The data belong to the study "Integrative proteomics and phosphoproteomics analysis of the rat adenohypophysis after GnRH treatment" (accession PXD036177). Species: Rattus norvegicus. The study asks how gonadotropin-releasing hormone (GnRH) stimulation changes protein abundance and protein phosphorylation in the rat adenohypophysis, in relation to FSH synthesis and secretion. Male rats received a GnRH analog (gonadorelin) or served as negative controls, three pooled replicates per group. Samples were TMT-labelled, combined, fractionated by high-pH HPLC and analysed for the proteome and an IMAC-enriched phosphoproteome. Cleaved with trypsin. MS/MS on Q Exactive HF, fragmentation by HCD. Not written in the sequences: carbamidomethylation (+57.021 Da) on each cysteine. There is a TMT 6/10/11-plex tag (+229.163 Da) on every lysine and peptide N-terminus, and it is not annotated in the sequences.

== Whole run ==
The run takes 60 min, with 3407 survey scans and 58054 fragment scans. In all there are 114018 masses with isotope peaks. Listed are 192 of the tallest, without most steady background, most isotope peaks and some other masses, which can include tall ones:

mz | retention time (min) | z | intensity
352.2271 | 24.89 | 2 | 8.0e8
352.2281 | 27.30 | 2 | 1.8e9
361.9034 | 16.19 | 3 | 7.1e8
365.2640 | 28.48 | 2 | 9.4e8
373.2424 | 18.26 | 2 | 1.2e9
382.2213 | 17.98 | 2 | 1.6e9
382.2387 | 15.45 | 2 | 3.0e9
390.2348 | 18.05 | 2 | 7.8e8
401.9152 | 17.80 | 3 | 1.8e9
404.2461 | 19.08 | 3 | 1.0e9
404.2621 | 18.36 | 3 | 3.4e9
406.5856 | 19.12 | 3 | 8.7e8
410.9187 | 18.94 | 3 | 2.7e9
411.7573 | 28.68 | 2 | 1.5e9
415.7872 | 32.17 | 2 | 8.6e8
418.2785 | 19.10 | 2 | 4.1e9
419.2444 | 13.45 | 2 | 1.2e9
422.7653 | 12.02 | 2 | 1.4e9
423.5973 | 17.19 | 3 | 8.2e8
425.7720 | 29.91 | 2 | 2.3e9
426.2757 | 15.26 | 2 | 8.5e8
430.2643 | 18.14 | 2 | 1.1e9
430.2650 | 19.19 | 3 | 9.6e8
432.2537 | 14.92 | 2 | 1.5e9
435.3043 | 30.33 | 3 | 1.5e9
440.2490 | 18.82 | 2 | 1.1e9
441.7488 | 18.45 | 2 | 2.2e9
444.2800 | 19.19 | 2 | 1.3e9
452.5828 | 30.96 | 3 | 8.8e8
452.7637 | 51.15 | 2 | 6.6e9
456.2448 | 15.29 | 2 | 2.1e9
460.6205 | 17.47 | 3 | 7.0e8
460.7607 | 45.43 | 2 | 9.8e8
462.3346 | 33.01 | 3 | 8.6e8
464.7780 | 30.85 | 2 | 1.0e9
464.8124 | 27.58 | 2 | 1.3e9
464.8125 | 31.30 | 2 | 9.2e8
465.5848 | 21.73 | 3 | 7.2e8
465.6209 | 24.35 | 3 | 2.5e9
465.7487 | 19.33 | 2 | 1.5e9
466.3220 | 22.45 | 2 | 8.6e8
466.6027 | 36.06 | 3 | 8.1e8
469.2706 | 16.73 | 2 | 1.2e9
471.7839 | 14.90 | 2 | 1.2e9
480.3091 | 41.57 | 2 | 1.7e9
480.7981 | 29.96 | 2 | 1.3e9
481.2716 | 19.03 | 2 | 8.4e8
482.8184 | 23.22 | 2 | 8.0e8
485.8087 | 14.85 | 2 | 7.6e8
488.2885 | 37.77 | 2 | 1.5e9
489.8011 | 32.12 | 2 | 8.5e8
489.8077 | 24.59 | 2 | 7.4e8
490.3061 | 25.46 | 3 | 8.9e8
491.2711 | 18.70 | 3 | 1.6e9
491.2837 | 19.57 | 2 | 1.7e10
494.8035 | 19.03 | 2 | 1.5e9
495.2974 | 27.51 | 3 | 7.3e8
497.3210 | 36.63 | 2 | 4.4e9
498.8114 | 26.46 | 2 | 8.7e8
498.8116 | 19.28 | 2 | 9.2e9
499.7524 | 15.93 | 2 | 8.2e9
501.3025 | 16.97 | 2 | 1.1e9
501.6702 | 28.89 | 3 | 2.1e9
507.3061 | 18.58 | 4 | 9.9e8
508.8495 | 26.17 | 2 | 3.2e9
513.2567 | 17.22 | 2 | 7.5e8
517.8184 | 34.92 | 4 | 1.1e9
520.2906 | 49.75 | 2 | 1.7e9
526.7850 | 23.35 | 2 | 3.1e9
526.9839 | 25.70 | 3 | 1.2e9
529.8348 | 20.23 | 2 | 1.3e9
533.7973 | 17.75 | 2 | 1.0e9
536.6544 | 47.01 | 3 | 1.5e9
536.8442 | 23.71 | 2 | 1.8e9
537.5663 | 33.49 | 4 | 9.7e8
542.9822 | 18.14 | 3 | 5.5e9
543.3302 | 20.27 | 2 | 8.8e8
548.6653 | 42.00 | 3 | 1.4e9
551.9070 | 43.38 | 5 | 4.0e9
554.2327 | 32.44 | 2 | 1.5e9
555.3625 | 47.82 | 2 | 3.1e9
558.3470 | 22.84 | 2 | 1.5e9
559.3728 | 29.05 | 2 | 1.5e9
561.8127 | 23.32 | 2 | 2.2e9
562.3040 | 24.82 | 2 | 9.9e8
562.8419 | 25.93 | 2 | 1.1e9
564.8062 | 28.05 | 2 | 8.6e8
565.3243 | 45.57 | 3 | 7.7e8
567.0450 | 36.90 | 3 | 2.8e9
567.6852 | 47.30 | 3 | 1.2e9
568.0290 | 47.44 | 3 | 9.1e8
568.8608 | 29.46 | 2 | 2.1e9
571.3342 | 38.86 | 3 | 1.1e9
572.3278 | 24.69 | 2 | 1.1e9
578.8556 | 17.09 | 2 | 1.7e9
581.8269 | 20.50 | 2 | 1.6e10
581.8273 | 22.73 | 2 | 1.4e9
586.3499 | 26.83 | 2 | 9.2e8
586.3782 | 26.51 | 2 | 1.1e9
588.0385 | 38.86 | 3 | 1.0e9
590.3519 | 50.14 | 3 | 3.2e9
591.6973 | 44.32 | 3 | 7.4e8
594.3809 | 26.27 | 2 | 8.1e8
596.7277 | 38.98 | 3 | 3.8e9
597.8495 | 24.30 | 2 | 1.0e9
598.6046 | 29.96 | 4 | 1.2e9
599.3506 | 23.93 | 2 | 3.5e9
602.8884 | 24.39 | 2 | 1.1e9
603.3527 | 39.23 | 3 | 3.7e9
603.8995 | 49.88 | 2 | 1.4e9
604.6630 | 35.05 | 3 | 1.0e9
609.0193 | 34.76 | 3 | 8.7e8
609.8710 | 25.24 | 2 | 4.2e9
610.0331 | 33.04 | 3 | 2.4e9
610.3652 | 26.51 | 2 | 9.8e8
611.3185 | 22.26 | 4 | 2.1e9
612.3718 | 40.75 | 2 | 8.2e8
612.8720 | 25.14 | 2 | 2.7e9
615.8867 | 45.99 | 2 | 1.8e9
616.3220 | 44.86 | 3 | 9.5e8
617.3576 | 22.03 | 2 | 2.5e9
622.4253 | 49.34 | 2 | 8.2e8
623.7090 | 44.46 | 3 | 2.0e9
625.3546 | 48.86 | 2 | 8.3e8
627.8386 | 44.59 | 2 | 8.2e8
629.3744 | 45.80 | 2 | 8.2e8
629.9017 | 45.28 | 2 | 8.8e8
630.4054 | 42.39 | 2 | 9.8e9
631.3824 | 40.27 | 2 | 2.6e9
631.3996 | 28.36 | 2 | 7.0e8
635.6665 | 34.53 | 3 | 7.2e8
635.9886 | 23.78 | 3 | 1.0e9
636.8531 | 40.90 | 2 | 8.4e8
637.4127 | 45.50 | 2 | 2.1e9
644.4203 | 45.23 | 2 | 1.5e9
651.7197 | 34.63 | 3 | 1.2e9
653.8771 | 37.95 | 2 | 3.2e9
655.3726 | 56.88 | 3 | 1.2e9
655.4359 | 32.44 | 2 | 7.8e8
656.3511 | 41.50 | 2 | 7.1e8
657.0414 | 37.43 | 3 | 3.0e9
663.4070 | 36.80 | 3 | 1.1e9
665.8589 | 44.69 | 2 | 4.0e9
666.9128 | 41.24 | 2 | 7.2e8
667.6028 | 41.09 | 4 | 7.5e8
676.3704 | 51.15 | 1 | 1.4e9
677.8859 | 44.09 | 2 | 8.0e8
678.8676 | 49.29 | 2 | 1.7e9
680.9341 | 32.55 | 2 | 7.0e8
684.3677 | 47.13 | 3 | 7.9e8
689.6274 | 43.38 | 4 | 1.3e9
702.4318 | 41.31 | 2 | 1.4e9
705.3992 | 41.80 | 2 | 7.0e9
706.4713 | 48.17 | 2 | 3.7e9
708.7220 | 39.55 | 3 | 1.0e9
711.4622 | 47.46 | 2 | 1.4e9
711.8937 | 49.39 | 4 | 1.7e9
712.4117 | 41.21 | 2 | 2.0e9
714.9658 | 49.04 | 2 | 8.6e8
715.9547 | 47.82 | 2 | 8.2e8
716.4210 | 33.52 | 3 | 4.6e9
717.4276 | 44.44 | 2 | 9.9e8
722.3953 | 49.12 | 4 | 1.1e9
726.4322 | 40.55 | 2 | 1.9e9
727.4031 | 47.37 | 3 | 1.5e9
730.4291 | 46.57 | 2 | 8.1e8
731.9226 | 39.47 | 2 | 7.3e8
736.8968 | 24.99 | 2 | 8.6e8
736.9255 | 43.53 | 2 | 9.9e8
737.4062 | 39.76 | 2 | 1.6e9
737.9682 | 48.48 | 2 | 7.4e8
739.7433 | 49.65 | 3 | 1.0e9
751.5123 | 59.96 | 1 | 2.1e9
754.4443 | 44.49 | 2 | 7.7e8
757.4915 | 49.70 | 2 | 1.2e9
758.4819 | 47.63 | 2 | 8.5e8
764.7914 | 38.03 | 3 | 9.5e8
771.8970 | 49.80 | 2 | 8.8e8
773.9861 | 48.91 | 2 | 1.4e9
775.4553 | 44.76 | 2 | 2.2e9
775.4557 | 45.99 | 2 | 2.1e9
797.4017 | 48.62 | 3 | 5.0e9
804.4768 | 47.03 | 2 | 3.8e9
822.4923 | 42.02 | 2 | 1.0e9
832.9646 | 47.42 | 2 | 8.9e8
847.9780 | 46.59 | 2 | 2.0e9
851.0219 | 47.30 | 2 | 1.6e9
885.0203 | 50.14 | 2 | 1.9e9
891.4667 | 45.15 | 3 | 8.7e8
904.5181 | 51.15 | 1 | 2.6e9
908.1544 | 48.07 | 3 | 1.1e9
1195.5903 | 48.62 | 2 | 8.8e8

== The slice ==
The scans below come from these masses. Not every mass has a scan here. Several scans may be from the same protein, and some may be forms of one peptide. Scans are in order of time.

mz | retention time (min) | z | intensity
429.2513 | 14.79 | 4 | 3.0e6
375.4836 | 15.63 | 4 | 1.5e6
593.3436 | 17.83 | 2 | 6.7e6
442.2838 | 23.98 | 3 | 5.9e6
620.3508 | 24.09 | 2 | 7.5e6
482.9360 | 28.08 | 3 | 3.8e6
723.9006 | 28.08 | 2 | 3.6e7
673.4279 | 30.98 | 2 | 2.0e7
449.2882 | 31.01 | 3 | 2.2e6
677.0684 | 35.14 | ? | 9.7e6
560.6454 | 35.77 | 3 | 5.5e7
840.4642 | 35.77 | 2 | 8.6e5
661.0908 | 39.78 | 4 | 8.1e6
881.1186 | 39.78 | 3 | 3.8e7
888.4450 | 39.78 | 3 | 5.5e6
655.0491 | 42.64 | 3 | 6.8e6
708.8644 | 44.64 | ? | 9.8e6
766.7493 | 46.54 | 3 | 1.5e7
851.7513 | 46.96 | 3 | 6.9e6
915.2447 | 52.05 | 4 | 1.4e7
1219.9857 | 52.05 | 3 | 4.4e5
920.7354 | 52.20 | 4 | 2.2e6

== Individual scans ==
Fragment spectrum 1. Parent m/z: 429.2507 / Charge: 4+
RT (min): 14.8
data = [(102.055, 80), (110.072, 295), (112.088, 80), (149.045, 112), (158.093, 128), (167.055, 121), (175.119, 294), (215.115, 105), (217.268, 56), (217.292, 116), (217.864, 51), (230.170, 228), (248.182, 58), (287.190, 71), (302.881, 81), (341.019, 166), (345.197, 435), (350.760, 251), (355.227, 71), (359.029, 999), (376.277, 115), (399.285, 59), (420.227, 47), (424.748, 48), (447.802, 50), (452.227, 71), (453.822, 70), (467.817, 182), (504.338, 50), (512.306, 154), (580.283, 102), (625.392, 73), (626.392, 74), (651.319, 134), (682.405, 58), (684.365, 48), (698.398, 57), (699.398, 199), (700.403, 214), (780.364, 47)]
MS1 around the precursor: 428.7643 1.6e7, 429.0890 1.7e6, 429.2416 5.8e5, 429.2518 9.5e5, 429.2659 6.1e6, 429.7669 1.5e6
Plausible peptides:
  LKPHEAQNYR, 0.99
From: Transmembrane protein 163 (Tmem163, A9CMA6)
Explained peaks: [(110.072, "immonium H"), (175.119, "y1"), (350.760, "b2++"), (230.170, "cleaved tag"), (467.817, "b4++"), (651.319, "y5"), (158.093, "y1-NH3"), (580.283, "y4"), (112.088, "immonium R-NH3"), (102.055, "immonium E"), (355.227, "b5+++"), (452.227, "y3"), (399.285, "b3++"), (424.748, "parent-H2O++++"), (780.364, "y6")]

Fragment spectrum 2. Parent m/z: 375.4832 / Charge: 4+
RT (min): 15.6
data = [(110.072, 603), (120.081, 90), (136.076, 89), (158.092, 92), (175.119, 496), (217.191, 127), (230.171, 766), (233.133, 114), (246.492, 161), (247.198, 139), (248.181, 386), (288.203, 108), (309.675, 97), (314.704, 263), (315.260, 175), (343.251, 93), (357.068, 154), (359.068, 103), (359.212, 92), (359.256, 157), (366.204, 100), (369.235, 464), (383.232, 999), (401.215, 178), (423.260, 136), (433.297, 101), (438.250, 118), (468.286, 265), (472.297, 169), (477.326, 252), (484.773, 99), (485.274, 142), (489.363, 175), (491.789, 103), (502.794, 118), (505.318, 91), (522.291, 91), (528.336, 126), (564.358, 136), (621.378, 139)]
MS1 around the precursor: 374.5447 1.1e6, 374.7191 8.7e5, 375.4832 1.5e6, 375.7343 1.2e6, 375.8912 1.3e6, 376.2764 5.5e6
Plausible peptides:
  RIEHLGSTK, 0.99
From: Tensin 2 (Tns2, A0A8I6AQ81)
Explained peaks: [(383.232, "b4++"), (230.171, "cleaved tag"), (110.072, "immonium H"), (468.286, "b6++"), (314.704, "b3++"), (477.326, "y2"), (621.378, "y4"), (564.358, "y3"), (502.794, "b7-H2O++")]

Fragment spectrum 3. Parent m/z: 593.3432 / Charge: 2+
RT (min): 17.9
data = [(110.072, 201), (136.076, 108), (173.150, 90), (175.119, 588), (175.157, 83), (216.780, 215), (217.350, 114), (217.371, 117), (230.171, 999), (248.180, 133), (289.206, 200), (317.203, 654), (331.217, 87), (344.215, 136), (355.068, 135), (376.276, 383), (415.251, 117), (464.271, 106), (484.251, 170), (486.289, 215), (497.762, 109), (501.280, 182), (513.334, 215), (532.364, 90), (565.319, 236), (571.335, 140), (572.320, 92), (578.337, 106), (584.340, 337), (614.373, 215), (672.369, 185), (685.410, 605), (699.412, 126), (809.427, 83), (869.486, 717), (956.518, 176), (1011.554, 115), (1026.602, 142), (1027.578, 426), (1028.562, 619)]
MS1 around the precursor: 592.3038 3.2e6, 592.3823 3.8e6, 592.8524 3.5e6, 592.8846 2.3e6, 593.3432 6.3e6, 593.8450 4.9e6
Plausible peptides:
  SPSLAPTQR, 0.99
From: Tensin 2 (Tns2, A0A8I6AQ81)
Explained peaks: [(230.171, "cleaved tag"), (869.486, "y8"), (317.203, "b1"), (685.410, "b5"), (175.119, "y1"), (584.340, "parent-H2O++"), (614.373, "b4"), (289.206, "a1"), (484.251, "y4-NH3"), (572.320, "y5")]

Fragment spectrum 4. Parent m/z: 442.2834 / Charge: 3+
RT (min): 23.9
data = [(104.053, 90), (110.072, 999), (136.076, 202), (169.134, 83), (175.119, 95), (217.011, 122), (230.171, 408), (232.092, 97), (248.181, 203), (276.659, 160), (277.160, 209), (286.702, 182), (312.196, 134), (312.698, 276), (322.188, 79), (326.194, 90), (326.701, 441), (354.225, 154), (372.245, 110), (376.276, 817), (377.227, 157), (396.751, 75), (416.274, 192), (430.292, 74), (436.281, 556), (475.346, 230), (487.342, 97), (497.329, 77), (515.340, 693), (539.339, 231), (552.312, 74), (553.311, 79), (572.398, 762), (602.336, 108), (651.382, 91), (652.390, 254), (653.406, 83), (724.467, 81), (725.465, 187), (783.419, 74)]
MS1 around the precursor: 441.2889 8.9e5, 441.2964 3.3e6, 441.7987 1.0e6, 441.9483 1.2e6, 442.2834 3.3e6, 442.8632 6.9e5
Plausible peptides:
  VSVHTPVK, 0.99
From: Arf-GAP with coiled-coil, ANK repeat and PH domain-containing protein 2 (Acap2, Q5FVC7)
Explained peaks: [(110.072, "immonium H"), (376.276, "y1"), (572.398, "y3"), (515.340, "b3"), (436.281, "parent-H2O+++"), (326.701, "b4++"), (230.171, "cleaved tag"), (652.390, "b4"), (475.346, "y2"), (416.274, "b2"), (286.702, "y3++"), (377.227, "b5++"), (487.342, "a3"), (497.329, "b3-H2O"), (396.751, "y5-H2O++")]

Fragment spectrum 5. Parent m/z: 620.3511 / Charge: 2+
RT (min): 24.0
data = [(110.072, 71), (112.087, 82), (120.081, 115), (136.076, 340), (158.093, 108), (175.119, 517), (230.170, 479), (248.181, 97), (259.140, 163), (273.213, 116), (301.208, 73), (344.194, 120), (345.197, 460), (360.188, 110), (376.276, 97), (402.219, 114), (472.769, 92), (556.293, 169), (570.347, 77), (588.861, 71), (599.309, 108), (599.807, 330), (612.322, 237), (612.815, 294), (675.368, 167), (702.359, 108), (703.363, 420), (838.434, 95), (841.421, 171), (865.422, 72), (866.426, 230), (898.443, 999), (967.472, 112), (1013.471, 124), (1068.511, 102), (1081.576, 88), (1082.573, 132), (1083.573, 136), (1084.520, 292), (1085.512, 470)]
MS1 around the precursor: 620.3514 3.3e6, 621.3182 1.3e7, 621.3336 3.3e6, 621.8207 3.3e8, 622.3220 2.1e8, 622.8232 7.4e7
Plausible peptides:
  AFCAANK, 0.50
From: Arf-GAP with coiled-coil, ANK repeat and PH domain-containing protein 2 (Acap2, Q5FVC7), if the peptide is right
Explained peaks: [(230.170, "cleaved tag"), (273.213, "a1"), (120.081, "immonium F"), (376.276, "y1"), (301.208, "b1")]

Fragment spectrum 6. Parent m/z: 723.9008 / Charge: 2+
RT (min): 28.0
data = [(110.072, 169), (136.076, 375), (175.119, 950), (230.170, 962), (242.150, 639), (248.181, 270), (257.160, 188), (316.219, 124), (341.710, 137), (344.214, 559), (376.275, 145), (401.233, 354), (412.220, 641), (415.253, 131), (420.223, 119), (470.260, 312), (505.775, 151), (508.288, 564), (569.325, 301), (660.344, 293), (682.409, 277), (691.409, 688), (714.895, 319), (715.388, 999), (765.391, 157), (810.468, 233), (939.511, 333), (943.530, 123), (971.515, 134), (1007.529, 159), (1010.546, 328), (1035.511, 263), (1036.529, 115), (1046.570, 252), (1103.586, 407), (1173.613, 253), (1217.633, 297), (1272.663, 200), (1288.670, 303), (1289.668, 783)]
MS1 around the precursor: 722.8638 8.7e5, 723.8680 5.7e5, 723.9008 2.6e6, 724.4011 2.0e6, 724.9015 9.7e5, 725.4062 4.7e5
Plausible peptides:
  NGPALQEAYVR, 0.99
From: Drebrin-like protein (Dbnl, Q9JHL4)
Explained peaks: [(715.388, "parent-NH3++"), (230.170, "cleaved tag"), (175.119, "y1"), (242.150, "internal LQ"), (508.288, "y4"), (344.214, "b1"), (1103.586, "y10"), (136.076, "immonium Y"), (401.233, "b2"), (939.511, "b7"), (1010.546, "b8"), (714.895, "parent-H2O++"), (569.325, "b4"), (682.409, "b5"), (1173.613, "b9"), (1046.570, "y9"), (810.468, "b6"), (257.160, "y2-NH3"), (765.391, "y6"), (316.219, "a1"), (420.223, "y3-NH3")]

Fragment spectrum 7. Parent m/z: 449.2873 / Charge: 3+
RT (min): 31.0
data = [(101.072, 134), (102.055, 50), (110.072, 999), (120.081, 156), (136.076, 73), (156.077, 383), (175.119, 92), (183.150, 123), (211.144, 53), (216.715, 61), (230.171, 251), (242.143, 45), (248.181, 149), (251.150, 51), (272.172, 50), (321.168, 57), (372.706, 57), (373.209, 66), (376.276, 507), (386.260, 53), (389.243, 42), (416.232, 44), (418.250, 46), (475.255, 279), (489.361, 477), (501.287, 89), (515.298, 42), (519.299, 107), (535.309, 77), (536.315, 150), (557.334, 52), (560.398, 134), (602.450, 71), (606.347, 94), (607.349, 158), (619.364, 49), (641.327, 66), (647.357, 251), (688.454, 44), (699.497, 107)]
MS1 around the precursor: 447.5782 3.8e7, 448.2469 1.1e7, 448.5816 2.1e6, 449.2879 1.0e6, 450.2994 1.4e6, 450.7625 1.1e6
Plausible peptides:
  TSTQPLLK, 0.99
From: Solute carrier family 12 member 2 (Slc12a2, E9PTX9)
Explained peaks: [(376.276, "y1"), (489.361, "y2"), (230.171, "cleaved tag"), (647.357, "b4"), (101.072, "immonium Q"), (519.299, "b3"), (699.497, "y4"), (501.287, "b3-H2O"), (602.450, "y3"), (619.364, "a4"), (418.250, "b2")]

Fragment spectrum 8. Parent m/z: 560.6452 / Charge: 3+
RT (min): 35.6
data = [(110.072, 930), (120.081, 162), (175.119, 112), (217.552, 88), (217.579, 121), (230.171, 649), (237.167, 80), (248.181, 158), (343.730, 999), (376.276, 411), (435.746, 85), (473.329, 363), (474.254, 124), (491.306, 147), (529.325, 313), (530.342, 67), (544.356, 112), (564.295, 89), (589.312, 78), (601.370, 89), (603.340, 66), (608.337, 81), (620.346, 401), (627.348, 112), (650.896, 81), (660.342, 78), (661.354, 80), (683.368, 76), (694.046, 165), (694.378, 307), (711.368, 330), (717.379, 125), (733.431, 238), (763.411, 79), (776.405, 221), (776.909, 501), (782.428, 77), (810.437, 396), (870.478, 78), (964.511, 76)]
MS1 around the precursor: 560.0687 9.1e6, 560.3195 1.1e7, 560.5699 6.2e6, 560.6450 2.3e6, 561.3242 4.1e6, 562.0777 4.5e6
Plausible peptides:
  NYGFVHIEDK, 0.99
From: RNA-binding protein 4B (Rbm4b, Q64LC9)
Explained peaks: [(110.072, "immonium H"), (230.171, "cleaved tag"), (376.276, "y1"), (620.346, "y3"), (810.437, "b5"), (711.368, "b4"), (733.431, "y4"), (120.081, "immonium F"), (491.306, "y2"), (474.254, "b6++"), (564.295, "b3"), (435.746, "y5++"), (870.478, "y5"), (660.342, "y9-NH3++"), (683.368, "a4")]

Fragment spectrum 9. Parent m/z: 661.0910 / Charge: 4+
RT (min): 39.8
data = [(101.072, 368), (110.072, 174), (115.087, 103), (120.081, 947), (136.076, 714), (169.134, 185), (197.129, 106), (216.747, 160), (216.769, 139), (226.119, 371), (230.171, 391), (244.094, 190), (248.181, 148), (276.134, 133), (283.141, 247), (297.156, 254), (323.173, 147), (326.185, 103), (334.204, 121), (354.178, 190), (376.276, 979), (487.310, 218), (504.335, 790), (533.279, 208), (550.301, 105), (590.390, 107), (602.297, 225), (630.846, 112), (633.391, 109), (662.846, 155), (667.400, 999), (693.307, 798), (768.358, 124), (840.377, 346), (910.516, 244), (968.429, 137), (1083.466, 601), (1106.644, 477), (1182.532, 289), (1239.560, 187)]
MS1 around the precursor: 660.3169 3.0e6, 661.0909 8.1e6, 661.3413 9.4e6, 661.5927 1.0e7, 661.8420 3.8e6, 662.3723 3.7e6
Plausible peptides:
  ESSCFQDVGPQAPVGSVYQK, 0.99
From: Drebrin-like protein (Dbnl, Q9JHL4)
Explained peaks: [(667.400, "y3"), (376.276, "y1"), (120.081, "immonium F"), (693.307, "b4"), (504.335, "y2"), (136.076, "immonium Y"), (1083.466, "b7"), (1106.644, "y8"), (230.171, "cleaved tag"), (226.119, "internal PQ"), (101.072, "immonium Q"), (840.377, "b5"), (1182.532, "b8"), (297.156, "internal PQA"), (283.141, "internal GPQ"), (910.516, "y6"), (487.310, "y2-NH3"), (533.279, "b3"), (354.178, "internal GPQA"), (244.094, "internal QD"), (1239.560, "b9"), (169.134, "internal PV-CO"), (968.429, "b6"), (276.134, "internal FQ"), (334.204, "y3++"), (197.129, "internal PV"), (550.301, "internal PQAPVG")]

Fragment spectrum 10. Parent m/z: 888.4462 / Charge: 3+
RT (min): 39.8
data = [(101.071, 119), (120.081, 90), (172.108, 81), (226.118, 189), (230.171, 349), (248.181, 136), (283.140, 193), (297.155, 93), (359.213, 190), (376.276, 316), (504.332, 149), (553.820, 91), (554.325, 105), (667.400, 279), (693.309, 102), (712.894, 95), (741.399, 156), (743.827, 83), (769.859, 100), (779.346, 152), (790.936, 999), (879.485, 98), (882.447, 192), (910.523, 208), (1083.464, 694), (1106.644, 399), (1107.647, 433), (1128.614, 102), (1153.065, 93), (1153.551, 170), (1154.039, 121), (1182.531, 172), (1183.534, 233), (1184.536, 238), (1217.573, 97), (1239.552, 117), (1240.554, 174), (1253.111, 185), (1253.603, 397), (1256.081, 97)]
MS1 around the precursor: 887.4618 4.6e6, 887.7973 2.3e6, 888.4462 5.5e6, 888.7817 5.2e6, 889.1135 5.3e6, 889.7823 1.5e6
Plausible peptides: unassigned

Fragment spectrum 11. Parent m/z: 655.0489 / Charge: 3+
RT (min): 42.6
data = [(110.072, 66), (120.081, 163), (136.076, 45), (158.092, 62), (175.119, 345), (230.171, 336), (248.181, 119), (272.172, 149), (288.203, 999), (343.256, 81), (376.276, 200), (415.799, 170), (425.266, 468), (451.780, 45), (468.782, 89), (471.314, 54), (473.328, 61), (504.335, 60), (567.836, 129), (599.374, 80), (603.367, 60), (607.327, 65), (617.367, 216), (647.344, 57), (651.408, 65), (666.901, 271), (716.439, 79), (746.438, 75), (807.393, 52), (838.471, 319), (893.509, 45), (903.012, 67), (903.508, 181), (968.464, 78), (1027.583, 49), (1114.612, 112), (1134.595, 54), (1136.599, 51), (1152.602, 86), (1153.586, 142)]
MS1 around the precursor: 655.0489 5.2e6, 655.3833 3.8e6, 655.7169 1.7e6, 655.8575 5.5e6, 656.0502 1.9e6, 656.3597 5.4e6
Plausible peptides:
  FKDSPTVVVEDLR, 0.99
From: Arf-GAP with coiled-coil, ANK repeat and PH domain-containing protein 2 (Acap2, Q5FVC7)
Explained peaks: [(288.203, "y2"), (425.266, "b3++"), (175.119, "y1"), (230.171, "cleaved tag"), (838.471, "b11++"), (666.901, "b8++"), (617.367, "b7++"), (120.081, "immonium F"), (567.836, "b6++"), (1114.612, "y10"), (468.782, "b4++"), (716.439, "b9++"), (158.092, "y1-NH3"), (1027.583, "y9")]
Likely co-fragmented peptide: LQQFFNER (2+, m/z 655.86): b2 471.314, b3 599.374, b4 746.438, b5 893.509, y7 968.464, b7 1136.599

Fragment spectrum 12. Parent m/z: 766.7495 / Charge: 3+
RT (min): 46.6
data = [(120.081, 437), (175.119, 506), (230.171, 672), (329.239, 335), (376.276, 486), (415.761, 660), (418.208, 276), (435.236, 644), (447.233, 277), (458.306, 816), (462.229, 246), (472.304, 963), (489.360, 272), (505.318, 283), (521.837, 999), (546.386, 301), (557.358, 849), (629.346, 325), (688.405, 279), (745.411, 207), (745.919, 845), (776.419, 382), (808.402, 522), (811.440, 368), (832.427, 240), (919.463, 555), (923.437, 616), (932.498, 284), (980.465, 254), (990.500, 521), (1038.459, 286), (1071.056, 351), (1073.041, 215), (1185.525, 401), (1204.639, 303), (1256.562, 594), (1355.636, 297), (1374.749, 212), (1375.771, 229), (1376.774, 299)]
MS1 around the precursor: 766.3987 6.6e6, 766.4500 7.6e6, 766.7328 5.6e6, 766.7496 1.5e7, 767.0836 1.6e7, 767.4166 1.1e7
Plausible peptides:
  KENIVAFDDMIEPYR, 0.99
From: Solute carrier family 12 member 2 (Slc12a2, E9PTX9)
Explained peaks: [(521.837, "b5++"), (472.304, "b4++"), (557.358, "b6++"), (745.919, "b9++"), (230.171, "cleaved tag"), (415.761, "b3++"), (435.236, "y3"), (923.437, "y7"), (1256.562, "y10"), (808.402, "y6"), (175.119, "y1"), (120.081, "immonium F"), (1185.525, "y9"), (811.440, "b10++"), (1355.636, "y11"), (1038.459, "y8"), (932.498, "b12++"), (688.405, "b8++"), (418.208, "y3-NH3")]
Likely co-fragmented peptide: LGNDFM[Oxidation]GLTLASSQAVSNAR (3+, m/z 766.40): y4 447.233, b4 629.346, b5 776.419, y8 832.427, y9 919.463, y10 990.500, y12 1204.639

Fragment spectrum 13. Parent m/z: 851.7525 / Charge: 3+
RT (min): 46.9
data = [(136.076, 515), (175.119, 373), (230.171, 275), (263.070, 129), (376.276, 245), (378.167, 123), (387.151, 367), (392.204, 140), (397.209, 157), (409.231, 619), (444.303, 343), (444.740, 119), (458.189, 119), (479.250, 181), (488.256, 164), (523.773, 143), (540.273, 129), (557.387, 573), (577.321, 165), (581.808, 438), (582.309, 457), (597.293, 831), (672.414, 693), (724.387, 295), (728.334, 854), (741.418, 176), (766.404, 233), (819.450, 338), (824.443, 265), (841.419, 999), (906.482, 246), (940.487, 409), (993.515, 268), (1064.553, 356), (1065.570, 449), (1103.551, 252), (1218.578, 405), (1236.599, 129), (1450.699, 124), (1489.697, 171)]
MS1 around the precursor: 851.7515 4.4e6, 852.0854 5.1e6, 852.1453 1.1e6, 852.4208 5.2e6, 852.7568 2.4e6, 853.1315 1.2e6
Plausible peptides:
  TIIDM[Oxidation]SSAN[Deamidated]GVDYVIMGMPHR, 0.85
From: 2-oxoglutarate dehydrogenase complex component E1 (Ogdh, Q5XI78)
Explained peaks: [(841.419, "y7"), (728.334, "y6"), (597.293, "y5"), (672.414, "b4"), (409.231, "y3"), (557.387, "b3"), (136.076, "immonium Y"), (940.487, "y8"), (1218.578, "y10"), (175.119, "y1"), (387.151, "internal N[Deamidated]GVD"), (1064.553, "b8"), (444.303, "b2"), (819.450, "b5"), (230.171, "cleaved tag"), (993.515, "b7"), (1103.551, "y9"), (906.482, "b6"), (1489.697, "y13"), (392.204, "y3-NH3"), (263.070, "internal DM[Oxidation]"), (540.273, "y4"), (1236.599, "b10"), (1450.699, "b12"), (378.167, "internal VDY")]

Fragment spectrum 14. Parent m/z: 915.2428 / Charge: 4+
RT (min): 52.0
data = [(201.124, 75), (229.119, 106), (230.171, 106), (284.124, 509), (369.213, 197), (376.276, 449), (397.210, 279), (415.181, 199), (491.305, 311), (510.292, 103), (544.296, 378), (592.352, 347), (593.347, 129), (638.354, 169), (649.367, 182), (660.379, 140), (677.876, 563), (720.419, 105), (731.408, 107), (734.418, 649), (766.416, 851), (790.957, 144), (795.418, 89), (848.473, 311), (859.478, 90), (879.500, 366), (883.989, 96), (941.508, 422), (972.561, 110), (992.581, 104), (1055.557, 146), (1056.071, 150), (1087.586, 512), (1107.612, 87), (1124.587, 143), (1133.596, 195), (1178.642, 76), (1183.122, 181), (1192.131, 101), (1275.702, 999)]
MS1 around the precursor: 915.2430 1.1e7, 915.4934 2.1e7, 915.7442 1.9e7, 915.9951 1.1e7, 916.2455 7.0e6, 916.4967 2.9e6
Plausible peptides:
  GHHVAQLDPLGILDADLDSSVPADIISSTDK, 0.99
From: 2-oxoglutarate dehydrogenase complex component E1 (Ogdh, Q5XI78)
Explained peaks: [(1275.702, "y10"), (766.416, "y5"), (734.418, "b12++"), (677.876, "b11++"), (1087.586, "b8"), (284.124, "internal PAD"), (376.276, "y1"), (941.508, "b16++"), (544.296, "b8++"), (879.500, "y6"), (592.352, "y3"), (491.305, "y2"), (848.473, "b14++"), (397.210, "internal PADI"), (415.181, "internal LDAD"), (1133.596, "b20-H2O++"), (649.367, "b10++"), (1183.122, "b21-H2O++"), (638.354, "y10++"), (1055.557, "b18++"), (790.957, "b13++"), (1124.587, "y30+++"), (660.379, "b4"), (972.561, "b7"), (731.408, "b5"), (229.119, "internal LD"), (230.171, "cleaved tag"), (992.581, "y7"), (510.292, "internal PADII"), (1192.131, "b21++"), (883.989, "b15++"), (859.478, "b6"), (1107.612, "y8"), (1178.642, "y9"), (201.124, "internal IS")]

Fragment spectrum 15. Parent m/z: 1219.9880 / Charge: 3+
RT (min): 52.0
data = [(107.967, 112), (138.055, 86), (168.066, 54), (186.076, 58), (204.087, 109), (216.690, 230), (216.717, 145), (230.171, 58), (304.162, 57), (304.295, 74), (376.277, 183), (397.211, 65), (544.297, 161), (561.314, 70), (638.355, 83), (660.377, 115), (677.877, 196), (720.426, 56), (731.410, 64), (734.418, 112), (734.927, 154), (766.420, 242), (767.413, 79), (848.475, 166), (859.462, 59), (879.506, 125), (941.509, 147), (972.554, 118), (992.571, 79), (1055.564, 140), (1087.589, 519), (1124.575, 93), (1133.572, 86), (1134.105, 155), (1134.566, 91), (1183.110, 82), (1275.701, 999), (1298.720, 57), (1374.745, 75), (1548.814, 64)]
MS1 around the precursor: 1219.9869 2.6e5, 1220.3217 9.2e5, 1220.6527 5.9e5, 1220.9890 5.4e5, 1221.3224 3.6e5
Same neutral mass as scan 14, in a different charge state and at about the same time. The peaks in common include scan 14's b16++, b18++, y1, y5, y6, y7, y10 and y10++.
Plausible peptides:
  GHHVAQLDPLGILDADLDSSVPADIISSTDK, 0.99
From: 2-oxoglutarate dehydrogenase complex component E1 (Ogdh, Q5XI78)
Explained peaks: [(1275.701, "y10"), (1087.589, "b8"), (766.420, "y5"), (677.877, "b11++"), (376.277, "y1"), (848.475, "b14++"), (544.297, "b8++"), (941.509, "b16++"), (1055.564, "b18++"), (879.506, "y6"), (972.554, "b7"), (660.377, "b4"), (734.418, "b12++"), (1133.572, "b20-H2O++"), (638.355, "y10++"), (1183.110, "b21-H2O++"), (992.571, "y7"), (561.314, "b3"), (397.211, "internal PADI"), (1548.814, "y13"), (731.410, "b5"), (859.462, "b6"), (230.171, "cleaved tag")]

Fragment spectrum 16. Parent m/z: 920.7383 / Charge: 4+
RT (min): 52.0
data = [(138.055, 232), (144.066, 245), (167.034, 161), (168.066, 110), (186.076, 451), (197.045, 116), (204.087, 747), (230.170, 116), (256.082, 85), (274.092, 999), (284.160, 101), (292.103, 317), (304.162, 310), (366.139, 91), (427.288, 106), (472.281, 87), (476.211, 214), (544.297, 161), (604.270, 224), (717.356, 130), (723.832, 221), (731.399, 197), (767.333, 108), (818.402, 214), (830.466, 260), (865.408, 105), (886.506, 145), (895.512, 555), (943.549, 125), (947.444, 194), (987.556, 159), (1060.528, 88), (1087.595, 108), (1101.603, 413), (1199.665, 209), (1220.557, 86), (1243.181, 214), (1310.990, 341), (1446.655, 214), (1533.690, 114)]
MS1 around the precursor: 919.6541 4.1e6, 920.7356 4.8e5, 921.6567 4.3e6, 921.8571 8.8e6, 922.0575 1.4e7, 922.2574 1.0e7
Plausible peptides:
  GHHVAQLDPLGILDADLDSSVPADIISSTDK plus a sodium ion in place of a proton (+21.982 Da), site not determined, 0.30
From: 2-oxoglutarate dehydrogenase complex component E1 (Ogdh, Q5XI78), if the peptide is right
Explained peaks: [(731.399, "y12++"), (544.297, "b8++"), (230.170, "cleaved tag"), (1087.595, "b8")]

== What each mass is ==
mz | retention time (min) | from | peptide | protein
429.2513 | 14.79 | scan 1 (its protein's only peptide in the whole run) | LKPHEAQNYR | Tmem163 (rests on one peptide)
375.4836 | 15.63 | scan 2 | RIEHLGSTK | Tns2
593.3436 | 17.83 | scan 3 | SPSLAPTQR | Tns2
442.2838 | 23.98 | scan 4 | VSVHTPVK | Acap2
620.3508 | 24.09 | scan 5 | AFCAANK (uncertain) | Acap2, if the peptide is right
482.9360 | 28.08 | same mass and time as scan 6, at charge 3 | NGPALQEAYVR | Dbnl
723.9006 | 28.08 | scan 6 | NGPALQEAYVR | Dbnl
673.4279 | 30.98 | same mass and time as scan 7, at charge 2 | TSTQPLLK | Slc12a2
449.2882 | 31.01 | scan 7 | TSTQPLLK | Slc12a2
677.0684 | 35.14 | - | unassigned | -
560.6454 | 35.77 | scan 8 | NYGFVHIEDK | Rbm4b
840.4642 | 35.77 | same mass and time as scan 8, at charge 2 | NYGFVHIEDK | Rbm4b
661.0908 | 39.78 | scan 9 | ESSCFQDVGPQAPVGSVYQK | Dbnl
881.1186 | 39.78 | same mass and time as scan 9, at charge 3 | ESSCFQDVGPQAPVGSVYQK | Dbnl
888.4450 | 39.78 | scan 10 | unassigned | -
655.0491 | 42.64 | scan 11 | FKDSPTVVVEDLR | Acap2
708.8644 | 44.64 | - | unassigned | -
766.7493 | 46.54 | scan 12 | KENIVAFDDMIEPYR | Slc12a2
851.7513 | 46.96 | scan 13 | TIIDM[Oxidation]SSAN[Deamidated]GVDYVIMGMPHR | Ogdh
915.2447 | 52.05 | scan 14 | GHHVAQLDPLGILDADLDSSVPADIISSTDK | Ogdh
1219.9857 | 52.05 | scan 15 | GHHVAQLDPLGILDADLDSSVPADIISSTDK | Ogdh
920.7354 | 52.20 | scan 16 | GHHVAQLDPLGILDADLDSSVPADIISSTDK with a sodium ion in place of a proton (+21.982 Da); the site is not settled (only a guess) | Ogdh, if the peptide is right

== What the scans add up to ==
- Scans 2 and 3: 2 peptides of Tensin 2 (Tns2, A0A8I6AQ81). These scans cover residues 150-158 and 985-993 of its 1454 residues.
- Scans 4 and 11: 2 peptides of Arf-GAP with coiled-coil, ANK repeat and PH domain-containing protein 2 (Acap2, Q5FVC7). These scans cover residues 302-314 and 544-551 of its 770 residues. Scan 5 may belong here too.
- Scans 6 and 9: 2 peptides of Drebrin-like protein (Dbnl, Q9JHL4). These scans cover residues 8-18 and 145-164 of its 436 residues.
- Scans 7 and 12: 2 peptides of Solute carrier family 12 member 2 (Slc12a2, E9PTX9). These scans cover residues 975-982 and 1089-1103 of its 1203 residues.
- Scans 13, 14 and 15: 2 peptides of 2-oxoglutarate dehydrogenase complex component E1 (Ogdh, Q5XI78). These scans cover residues 141-171 and 292-312 of its 1023 residues. Scan 16 may belong here too.